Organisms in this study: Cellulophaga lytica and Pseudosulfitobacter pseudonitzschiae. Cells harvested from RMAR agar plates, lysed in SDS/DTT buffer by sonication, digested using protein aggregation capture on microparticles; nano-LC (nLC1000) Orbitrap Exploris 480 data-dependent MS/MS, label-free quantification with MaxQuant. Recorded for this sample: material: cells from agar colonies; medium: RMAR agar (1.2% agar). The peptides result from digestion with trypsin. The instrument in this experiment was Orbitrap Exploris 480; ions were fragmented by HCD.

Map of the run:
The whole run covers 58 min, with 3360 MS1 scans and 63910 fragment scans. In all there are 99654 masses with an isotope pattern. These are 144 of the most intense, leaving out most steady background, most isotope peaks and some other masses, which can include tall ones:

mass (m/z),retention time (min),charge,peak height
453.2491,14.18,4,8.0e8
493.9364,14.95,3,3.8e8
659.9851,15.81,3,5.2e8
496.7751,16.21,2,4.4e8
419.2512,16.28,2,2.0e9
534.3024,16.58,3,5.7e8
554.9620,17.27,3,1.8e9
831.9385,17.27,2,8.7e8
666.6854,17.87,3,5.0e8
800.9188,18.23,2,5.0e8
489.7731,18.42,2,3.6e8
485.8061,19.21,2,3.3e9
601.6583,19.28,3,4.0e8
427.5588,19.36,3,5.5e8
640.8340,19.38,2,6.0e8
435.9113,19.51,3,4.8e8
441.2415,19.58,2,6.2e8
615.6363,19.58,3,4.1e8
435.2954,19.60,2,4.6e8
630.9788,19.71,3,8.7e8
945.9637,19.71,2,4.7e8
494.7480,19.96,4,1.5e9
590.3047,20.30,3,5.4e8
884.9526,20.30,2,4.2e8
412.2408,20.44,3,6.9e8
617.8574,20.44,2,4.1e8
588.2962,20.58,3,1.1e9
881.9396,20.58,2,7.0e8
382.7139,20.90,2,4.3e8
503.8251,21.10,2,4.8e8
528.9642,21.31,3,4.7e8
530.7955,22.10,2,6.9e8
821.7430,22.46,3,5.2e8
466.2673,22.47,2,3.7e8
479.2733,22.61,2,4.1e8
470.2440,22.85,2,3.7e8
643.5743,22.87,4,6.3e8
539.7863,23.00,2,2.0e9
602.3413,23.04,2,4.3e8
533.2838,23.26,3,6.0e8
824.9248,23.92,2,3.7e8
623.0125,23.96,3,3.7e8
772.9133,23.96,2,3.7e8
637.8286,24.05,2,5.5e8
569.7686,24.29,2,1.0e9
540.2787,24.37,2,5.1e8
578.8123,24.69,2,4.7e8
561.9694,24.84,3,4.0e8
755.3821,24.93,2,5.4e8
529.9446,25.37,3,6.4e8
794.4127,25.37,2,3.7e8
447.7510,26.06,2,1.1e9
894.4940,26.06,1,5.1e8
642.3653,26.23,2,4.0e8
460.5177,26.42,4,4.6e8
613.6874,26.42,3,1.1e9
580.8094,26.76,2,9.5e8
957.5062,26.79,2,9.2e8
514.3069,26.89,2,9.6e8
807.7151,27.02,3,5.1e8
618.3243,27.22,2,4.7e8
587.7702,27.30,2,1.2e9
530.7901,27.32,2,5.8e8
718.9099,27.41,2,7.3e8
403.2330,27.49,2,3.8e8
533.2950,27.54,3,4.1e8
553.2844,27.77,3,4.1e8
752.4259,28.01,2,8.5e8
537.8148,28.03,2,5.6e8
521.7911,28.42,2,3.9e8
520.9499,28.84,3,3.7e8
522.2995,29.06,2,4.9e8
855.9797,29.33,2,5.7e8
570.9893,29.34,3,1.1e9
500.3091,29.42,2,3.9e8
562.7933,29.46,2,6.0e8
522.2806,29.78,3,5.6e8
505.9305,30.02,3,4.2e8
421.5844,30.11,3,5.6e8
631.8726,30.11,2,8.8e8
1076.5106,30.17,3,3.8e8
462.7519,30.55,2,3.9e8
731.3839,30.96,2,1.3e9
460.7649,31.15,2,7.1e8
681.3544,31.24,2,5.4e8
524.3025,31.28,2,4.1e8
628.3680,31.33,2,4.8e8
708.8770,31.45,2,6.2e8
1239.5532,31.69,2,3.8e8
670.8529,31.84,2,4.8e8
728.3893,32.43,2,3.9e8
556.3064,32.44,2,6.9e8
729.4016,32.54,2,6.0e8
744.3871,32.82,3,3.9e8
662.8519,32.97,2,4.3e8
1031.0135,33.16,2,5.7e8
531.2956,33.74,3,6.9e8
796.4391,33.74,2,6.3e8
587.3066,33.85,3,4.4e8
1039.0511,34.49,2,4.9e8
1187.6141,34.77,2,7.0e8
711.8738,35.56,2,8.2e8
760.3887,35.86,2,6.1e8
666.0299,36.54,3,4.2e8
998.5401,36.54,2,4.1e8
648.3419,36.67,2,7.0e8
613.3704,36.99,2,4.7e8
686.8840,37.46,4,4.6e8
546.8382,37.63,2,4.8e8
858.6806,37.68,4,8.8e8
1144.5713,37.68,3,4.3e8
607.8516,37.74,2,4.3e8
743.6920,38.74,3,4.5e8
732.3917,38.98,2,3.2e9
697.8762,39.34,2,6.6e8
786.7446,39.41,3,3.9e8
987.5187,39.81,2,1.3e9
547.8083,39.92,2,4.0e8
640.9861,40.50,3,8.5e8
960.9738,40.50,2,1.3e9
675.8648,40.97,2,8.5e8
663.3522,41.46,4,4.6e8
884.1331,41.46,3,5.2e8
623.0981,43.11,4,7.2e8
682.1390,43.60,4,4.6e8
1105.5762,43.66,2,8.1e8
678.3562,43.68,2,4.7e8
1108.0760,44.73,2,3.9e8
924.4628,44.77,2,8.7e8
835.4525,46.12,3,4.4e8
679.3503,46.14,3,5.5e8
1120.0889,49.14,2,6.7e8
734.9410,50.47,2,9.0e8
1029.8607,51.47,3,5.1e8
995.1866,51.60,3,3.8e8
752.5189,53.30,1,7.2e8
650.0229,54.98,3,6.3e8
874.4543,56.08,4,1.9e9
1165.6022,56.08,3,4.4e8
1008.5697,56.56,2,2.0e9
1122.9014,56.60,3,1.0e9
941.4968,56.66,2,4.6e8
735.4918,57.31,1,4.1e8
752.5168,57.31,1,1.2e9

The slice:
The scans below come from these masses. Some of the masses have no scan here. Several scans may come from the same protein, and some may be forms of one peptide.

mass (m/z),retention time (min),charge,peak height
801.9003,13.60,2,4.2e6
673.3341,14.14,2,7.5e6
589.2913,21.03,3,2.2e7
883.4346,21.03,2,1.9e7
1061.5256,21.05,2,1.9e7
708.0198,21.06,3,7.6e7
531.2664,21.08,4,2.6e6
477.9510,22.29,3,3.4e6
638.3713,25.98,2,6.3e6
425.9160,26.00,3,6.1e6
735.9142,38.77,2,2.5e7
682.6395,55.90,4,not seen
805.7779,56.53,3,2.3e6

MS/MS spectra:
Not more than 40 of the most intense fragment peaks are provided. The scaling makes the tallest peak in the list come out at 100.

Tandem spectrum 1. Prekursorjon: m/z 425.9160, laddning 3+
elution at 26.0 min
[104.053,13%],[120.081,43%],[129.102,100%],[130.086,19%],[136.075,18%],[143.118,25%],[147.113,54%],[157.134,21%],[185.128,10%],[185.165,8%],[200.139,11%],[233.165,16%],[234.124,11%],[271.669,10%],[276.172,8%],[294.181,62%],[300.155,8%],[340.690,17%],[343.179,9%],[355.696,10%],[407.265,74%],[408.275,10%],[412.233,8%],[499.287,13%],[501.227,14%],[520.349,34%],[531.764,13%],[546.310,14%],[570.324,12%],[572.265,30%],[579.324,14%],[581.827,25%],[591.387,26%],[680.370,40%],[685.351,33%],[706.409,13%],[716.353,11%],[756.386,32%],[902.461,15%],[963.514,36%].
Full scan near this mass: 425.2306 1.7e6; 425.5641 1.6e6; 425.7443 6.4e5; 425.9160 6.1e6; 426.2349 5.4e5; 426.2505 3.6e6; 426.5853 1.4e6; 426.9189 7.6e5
What each peak is: 147.113 y1 +K, 294.181 y2 +F, 407.265 y3 +L, 520.349 y4 +I, 591.387 y5 +A, 706.409 y6 +D, 963.514 y9 +GEA, 546.310 y10++ +K, 581.827 y11++ +A, 185.128 b2 +LA, 499.287 b5 +KGE, 570.324 b6 +A, 685.351 b7 +D, 343.179 b7++, 756.386 b8 +A, 129.102 y1-H2O, 130.086 y1-NH3, 276.172 y2-H2O, 157.134 a2, 200.139 internal AK, 300.155 internal DAI, 120.081 imm(F)
First choice: LAKGEADAILFK (0.99)
Source protein: Band 7 protein (Celly_1033, F0REQ7)

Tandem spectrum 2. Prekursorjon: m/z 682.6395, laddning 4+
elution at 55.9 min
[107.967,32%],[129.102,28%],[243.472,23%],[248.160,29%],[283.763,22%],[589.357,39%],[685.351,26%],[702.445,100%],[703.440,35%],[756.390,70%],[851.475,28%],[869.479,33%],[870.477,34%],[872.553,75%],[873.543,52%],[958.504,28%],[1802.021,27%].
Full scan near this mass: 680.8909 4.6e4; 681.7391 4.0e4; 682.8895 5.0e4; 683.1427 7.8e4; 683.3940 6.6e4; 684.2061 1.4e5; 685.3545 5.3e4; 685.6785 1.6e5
What each peak is: 248.160 y2 +TK, 589.357 y5 +EVL, 702.445 y6 +L, 872.553 y8 +GI, 685.351 b7, 756.390 b8 +A, 869.479 b9 +I, 129.102 y1-H2O, 851.475 b9-H2O, 870.477 b9 M+1
First choice: LAKGEADAILFKAQAEAQGILEVLTK (0.90)
Source protein: Band 7 protein (Celly_1033, F0REQ7)

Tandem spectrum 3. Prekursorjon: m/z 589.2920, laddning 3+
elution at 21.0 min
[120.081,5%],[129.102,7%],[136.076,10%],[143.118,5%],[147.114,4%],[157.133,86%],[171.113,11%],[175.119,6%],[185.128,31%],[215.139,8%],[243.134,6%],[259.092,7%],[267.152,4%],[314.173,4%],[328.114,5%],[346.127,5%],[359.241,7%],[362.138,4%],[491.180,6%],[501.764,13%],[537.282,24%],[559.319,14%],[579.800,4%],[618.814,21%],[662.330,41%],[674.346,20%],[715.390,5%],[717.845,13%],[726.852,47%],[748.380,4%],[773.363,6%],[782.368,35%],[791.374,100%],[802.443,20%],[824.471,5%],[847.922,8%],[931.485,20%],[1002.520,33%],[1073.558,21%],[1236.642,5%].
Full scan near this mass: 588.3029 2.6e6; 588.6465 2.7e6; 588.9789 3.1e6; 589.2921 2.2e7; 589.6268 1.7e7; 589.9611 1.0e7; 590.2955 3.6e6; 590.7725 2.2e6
What each peak is: 175.119 y1 +R, 359.241 y3 +LA, 559.319 y5 +AE, 674.346 y6 +D, 802.443 y7 +K, 931.485 y8 +E, 1002.520 y9 +A, 501.764 y9++, 1073.558 y10 +A, 537.282 y10++, 618.814 y11++ +Y, 662.330 y12++ +S, 726.852 y13++ +E, 791.374 y14++ +E, 847.922 y15++ +L, 185.128 b2 +AL, 314.173 b3 +E, 717.845 y13-H2O++, 782.368 y14-H2O++, 157.133 a2, 215.139 internal LE-CO, 243.134 internal LE, 259.092 internal EE, 328.114 internal EES-H2O, 346.127 internal EES, 136.076 imm(Y)
First choice: ALEESYAAEKDAELAR (0.99)
Source protein: Band 7 protein (Celly_1033, F0REQ7)

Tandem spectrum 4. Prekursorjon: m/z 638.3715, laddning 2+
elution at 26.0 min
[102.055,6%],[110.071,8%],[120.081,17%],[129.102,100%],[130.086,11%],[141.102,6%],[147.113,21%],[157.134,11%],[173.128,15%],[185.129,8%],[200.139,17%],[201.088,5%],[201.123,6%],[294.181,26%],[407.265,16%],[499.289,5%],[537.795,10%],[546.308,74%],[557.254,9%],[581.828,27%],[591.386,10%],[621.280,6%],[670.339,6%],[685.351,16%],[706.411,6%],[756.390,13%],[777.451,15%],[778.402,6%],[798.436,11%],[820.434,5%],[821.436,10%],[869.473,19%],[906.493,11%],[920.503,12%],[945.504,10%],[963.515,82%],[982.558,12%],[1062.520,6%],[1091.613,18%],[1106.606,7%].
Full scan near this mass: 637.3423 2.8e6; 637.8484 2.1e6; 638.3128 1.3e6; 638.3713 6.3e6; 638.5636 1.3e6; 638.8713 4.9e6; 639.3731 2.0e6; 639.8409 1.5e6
The same neutral mass as scan 1, in a different charge state and at about the same time. Recurring here: scan 1's y1, y2, y3, y5, y6, y9, y10++ and y11++.
What each peak is: 147.113 y1 +K, 294.181 y2 +F, 407.265 y3 +L, 591.386 y5 +AI, 706.411 y6 +D, 777.451 y7 +A, 906.493 y8 +E, 963.515 y9 +G, 1091.613 y10 +K, 546.308 y10++, 581.828 y11++ +A, 185.129 b2 +LA, 499.289 b5 +KGE, 685.351 b7 +AD, 756.390 b8 +A, 869.473 b9 +I, 982.558 b10 +L, 129.102 y1-H2O, 130.086 y1-NH3, 945.504 y9-H2O, 537.795 y10-NH3++, 157.134 a2, 200.139 internal AK, 201.088 internal EA, 102.055 imm(E), 120.081 imm(F)
First choice: LAKGEADAILFK (0.99)
Source protein: Band 7 protein (Celly_1033, F0REQ7)

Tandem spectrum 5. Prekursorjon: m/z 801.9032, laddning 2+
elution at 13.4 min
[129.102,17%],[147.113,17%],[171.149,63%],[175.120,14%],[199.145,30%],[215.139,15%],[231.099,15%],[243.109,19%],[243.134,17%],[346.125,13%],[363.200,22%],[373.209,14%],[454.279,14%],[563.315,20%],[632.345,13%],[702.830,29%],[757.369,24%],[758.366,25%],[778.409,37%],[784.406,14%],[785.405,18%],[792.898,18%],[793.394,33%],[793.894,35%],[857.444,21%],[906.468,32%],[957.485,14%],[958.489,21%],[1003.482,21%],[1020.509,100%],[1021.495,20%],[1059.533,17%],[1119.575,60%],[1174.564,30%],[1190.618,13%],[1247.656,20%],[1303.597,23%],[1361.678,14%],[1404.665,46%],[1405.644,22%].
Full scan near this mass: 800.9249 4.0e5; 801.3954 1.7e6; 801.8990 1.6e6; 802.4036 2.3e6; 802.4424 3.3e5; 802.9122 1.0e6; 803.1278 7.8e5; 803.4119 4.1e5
What each peak is: 175.120 y1 +R, 632.345 y5, 785.405 b7, 792.898 p-H2O++, 793.394 p-NH3++, 793.894 p-NH3++ M+1
First choice: KVEIDAEADAERTR (0.55)
Source protein: Band 7 protein (Celly_1033, F0REQ7), if the peptide is right
Probable co-eluting peptide: LENGAVNQSQSLSTR, 2+, precursor 802.41. Ions: 243.134 b2, 363.200 y3, 563.315 y5, 778.409 y7, 906.468 y8, 1020.509 y9, 1119.575 y10, 1190.618 y11, 1361.678 y13

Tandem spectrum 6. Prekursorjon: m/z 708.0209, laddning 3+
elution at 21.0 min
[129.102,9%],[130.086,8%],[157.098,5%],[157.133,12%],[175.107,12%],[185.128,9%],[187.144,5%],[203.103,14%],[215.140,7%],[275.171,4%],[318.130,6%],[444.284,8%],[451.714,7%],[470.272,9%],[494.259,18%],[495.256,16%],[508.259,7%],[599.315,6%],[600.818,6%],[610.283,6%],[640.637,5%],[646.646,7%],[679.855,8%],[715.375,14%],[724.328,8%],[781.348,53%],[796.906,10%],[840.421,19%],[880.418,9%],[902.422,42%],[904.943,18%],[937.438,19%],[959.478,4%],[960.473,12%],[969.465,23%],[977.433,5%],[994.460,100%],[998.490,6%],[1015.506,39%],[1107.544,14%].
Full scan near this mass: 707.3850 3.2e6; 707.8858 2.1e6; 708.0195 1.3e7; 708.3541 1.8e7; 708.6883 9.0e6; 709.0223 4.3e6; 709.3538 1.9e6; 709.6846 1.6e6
Against scan 3, the neutral mass is about 356.19 Da heavier. Recurring here: scan 3's b2. Moved by the same mass, divided by the ion's charge: scan 3's y9++ to 679.855 (y12++ here), y10++ to 715.375 (y13++ here), y11++ to 796.906 (y14++ here), y12++ to 840.421 (y15++ here), y13++ to 904.943 (y16++ here).
What each peak is: 679.855 y12++, 715.375 y13++ +A, 796.906 y14++ +Y, 840.421 y15++ +S, 904.943 y16++ +E, 969.465 y17++ +E, 646.646 y17+++, 185.128 b2 +AL, 157.133 a2, 470.272 internal ELAR
First choice: ALEESYAAEKDAELARAER (0.90)
Source protein: Band 7 protein (Celly_1033, F0REQ7)

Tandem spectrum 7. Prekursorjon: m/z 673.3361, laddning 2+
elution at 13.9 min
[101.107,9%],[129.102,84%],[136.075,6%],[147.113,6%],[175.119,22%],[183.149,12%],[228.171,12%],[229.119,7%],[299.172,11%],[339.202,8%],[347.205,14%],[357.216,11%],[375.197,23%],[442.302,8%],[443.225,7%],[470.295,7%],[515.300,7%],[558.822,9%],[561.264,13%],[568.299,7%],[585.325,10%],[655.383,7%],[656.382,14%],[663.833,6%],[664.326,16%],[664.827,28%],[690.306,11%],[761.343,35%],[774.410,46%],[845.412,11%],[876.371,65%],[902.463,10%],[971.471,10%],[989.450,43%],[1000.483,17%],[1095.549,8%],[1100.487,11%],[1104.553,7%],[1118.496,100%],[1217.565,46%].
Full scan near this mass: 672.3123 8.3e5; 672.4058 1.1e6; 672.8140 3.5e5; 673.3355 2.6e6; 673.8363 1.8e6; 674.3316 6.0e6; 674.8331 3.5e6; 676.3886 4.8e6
What each peak is: 175.119 y1 +R, 375.197 y3 +AE, 561.264 y5 +AD, 690.306 y6 +E, 761.343 y7 +A, 876.371 y8 +D, 989.450 y9 +I, 1118.496 y10 +E, 1217.565 y11 +V, 228.171 b2 +KV, 357.216 b3 +E, 470.295 b4 +I, 585.325 b5 +D, 971.471 b9, 1100.487 y10-H2O, 339.202 b3-H2O, 568.299 b5-NH3, 101.107 a1, 442.302 a4, 664.326 p-H2O++, 664.827 p-NH3++, 229.119 internal VE
First choice: KVEIDAEADAER (0.99)
Source protein: Band 7 protein (Celly_1033, F0REQ7)

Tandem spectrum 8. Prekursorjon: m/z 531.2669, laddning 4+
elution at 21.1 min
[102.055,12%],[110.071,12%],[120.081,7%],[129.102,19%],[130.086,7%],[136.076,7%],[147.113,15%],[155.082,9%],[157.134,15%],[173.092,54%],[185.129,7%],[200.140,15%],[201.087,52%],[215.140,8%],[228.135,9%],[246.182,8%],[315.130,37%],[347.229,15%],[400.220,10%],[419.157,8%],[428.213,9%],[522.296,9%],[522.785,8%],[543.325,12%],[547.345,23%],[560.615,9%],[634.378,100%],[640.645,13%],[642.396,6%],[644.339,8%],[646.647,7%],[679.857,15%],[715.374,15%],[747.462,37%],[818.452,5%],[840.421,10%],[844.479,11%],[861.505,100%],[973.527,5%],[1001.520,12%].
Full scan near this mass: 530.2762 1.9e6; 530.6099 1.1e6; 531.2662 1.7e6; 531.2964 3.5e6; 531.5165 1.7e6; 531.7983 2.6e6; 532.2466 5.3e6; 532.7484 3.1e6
The same neutral mass as scan 6, at another charge and at about the same time. The peaks in common include that scan's b2, y12++, y13++, y15++ and y17+++.
What each peak is: 644.339 y11++, 679.857 y12++ +A, 715.374 y13++ +A, 840.421 y15++ +SY, 560.615 y15+++, 646.647 y17+++ +EE, 185.129 b2 +AL, 157.134 a2, 102.055 imm(E), 136.076 imm(Y)
First choice: ALEESYAAEKDAELARAER (0.90)
Source protein: Band 7 protein (Celly_1033, F0REQ7)
Probable co-eluting peptide: AENLSSITVK, 2+, precursor 531.30. Ions: 147.113 y1, 201.087 b2, 246.182 y2, 315.130 b3, 347.229 y3, 428.213 b4, 547.345 y5, 634.378 y6, 747.462 y7, 861.505 y8

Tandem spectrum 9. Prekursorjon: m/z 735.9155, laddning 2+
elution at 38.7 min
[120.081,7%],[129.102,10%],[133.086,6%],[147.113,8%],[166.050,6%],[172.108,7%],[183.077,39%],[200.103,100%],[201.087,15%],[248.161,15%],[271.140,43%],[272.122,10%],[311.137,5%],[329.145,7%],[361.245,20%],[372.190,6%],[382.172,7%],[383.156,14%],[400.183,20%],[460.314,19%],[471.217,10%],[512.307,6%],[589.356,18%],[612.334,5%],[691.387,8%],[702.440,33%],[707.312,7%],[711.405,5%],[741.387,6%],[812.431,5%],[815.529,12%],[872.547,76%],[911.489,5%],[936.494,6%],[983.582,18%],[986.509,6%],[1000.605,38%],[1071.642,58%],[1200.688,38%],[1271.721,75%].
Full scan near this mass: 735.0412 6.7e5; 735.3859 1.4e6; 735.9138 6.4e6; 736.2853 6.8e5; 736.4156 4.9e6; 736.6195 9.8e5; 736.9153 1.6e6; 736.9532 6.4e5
Compared with scan 2, the neutral mass is about 1256.71 Da lighter. Shared peaks include that scan's y2, y5, y6 and y8.
What each peak is: 147.113 y1 +K, 248.161 y2 +T, 361.245 y3 +L, 460.314 y4 +V, 589.356 y5 +E, 702.440 y6 +L, 815.529 y7 +I, 872.547 y8 +G, 1000.605 y9 +Q, 1071.642 y10 +A, 1200.688 y11 +E, 1271.721 y12 +A, 200.103 b2 +AQ, 271.140 b3 +A, 400.183 b4 +E, 471.217 b5 +A, 129.102 y1-H2O, 983.582 y9-NH3, 691.387 y13-H2O++, 183.077 b2-NH3, 382.172 b4-H2O, 383.156 b4-NH3, 172.108 a2, 372.190 a4, 201.087 internal AE, 311.137 internal QAE-H2O, 329.145 internal QAE
First choice: AQAEAQGILEVLTK (0.99)
Source protein: Band 7 protein (Celly_1033, F0REQ7)

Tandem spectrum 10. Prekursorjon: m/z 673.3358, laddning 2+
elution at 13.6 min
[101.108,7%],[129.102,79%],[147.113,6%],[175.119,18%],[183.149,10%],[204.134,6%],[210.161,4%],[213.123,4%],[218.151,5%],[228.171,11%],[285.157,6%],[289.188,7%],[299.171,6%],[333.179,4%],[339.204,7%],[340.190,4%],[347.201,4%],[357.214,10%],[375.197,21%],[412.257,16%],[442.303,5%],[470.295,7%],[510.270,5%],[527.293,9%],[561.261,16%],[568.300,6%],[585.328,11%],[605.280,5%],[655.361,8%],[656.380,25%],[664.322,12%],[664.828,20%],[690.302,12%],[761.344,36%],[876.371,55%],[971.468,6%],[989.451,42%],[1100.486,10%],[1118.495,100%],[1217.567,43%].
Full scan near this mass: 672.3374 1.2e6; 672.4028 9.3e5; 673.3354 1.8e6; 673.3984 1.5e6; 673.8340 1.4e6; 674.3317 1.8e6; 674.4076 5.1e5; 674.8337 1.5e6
Same precursor as scan 7 and at about the same time. The peaks in common include that scan's y3, y5, y6, y7, y8, y9, y10 and y11.
What each peak is: 175.119 y1 +R, 375.197 y3 +AE, 561.261 y5 +AD, 690.302 y6 +E, 761.344 y7 +A, 876.371 y8 +D, 989.451 y9 +I, 1118.495 y10 +E, 1217.567 y11 +V, 228.171 b2 +KV, 357.214 b3 +E, 470.295 b4 +I, 585.328 b5 +D, 971.468 b9, 1100.486 y10-H2O, 210.161 b2-H2O, 339.204 b3-H2O, 340.190 b3-NH3, 568.300 b5-NH3, 101.108 a1, 442.303 a4, 664.322 p-H2O++, 664.828 p-NH3++
First choice: KVEIDAEADAER (0.99)
Source protein: Band 7 protein (Celly_1033, F0REQ7)

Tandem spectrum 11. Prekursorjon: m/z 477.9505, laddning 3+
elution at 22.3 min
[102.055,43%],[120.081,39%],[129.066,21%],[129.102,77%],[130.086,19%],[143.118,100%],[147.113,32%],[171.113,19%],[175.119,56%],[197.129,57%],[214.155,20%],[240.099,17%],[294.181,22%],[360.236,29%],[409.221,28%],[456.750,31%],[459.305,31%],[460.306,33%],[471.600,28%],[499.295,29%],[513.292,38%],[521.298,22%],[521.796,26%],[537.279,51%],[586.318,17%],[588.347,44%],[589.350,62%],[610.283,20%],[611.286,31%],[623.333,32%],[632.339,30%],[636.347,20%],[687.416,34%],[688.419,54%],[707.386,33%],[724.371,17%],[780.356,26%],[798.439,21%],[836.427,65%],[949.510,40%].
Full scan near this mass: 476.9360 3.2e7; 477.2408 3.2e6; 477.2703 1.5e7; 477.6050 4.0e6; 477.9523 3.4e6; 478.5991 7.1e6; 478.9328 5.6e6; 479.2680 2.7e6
What each peak is: 147.113 y1 +K, 294.181 y2 +F, 456.750 b9++, 513.292 b10++ +I, 129.102 y1-H2O, 130.086 y1-NH3, 102.055 imm(E), 120.081 imm(F)
First choice: RLAKGEADAILFK (0.90)
Source protein: Band 7 protein (Celly_1033, F0REQ7)
Probable co-eluting peptide: QIEQEIVEVGKR, 3+, precursor 476.60. Ions: 175.119 y1, 360.236 y3, 459.305 y4, 588.347 y5, 687.416 y6

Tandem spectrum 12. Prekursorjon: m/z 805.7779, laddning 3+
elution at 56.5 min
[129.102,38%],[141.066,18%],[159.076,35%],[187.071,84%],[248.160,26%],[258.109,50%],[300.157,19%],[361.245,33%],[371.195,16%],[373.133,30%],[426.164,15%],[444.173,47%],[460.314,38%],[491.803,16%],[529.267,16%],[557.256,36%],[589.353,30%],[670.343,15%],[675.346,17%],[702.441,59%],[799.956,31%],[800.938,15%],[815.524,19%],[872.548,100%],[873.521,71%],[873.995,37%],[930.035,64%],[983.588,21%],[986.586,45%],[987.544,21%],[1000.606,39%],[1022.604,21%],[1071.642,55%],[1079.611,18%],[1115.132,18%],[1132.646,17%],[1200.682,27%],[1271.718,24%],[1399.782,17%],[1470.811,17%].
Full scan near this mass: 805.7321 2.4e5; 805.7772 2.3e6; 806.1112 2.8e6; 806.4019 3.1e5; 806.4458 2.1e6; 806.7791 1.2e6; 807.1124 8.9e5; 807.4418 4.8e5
Against scan 2, this peptide measures about 312.22 Da lighter. The peaks in common include that scan's y2, y5, y6 and y8. Shifted by that mass: scan 2's b7 to 373.133 (b4 here), b8 to 444.173 (b5 here), b9 to 557.256 (b6 here).
What each peak is: 248.160 y2 +TK, 361.245 y3 +L, 460.314 y4 +V, 589.353 y5 +E, 702.441 y6 +L, 815.524 y7 +I, 872.548 y8 +G, 1000.606 y9 +Q, 1071.642 y10 +A, 1200.682 y11 +E, 1271.718 y12 +A, 1399.782 y13 +Q, 1470.811 y14 +A, 799.956 y15++ +K, 930.035 y17++ +LF, 986.586 y18++ +I, 1079.611 y20++ +DA, 1115.132 y21++ +A, 187.071 b2 +GE, 258.109 b3 +A, 373.133 b4 +D, 444.173 b5 +A, 557.256 b6 +I, 670.343 b7 +L, 129.102 y1-H2O, 983.588 y9-NH3, 491.803 y9-H2O++, 426.164 b5-H2O, 159.076 a2, 300.157 internal DAI, 371.195 internal ADAI
First choice: GEADAILFKAQAEAQGILEVLTK (0.99)
Source protein: Band 7 protein (Celly_1033, F0REQ7)

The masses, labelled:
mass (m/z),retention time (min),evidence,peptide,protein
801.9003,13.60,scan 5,KVEIDAEADAERTR (uncertain),"Band 7 protein (F0REQ7), if the peptide is right"
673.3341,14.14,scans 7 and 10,KVEIDAEADAER,Band 7 protein (F0REQ7)
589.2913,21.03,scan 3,ALEESYAAEKDAELAR,Band 7 protein (F0REQ7)
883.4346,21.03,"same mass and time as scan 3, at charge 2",ALEESYAAEKDAELAR,Band 7 protein (F0REQ7)
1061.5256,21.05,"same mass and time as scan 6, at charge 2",ALEESYAAEKDAELARAER,Band 7 protein (F0REQ7)
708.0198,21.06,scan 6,ALEESYAAEKDAELARAER,Band 7 protein (F0REQ7)
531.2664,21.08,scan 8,ALEESYAAEKDAELARAER,Band 7 protein (F0REQ7)
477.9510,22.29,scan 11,RLAKGEADAILFK,Band 7 protein (F0REQ7)
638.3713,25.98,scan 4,LAKGEADAILFK,Band 7 protein (F0REQ7)
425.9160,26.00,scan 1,LAKGEADAILFK,Band 7 protein (F0REQ7)
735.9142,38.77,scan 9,AQAEAQGILEVLTK,Band 7 protein (F0REQ7)
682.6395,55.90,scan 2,LAKGEADAILFKAQAEAQGILEVLTK,Band 7 protein (F0REQ7)
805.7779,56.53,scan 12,GEADAILFKAQAEAQGILEVLTK,Band 7 protein (F0REQ7)

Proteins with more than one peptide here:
- Scans 1, 2, 3, 4, 6, 7, 8, 9, 10, 11 and 12: 8 peptides of Band 7 protein (Celly_1033, F0REQ7). These scans cover residues 283-301, 320-331 and 334-360 of its 473 residues. Scan 5 may belong here too.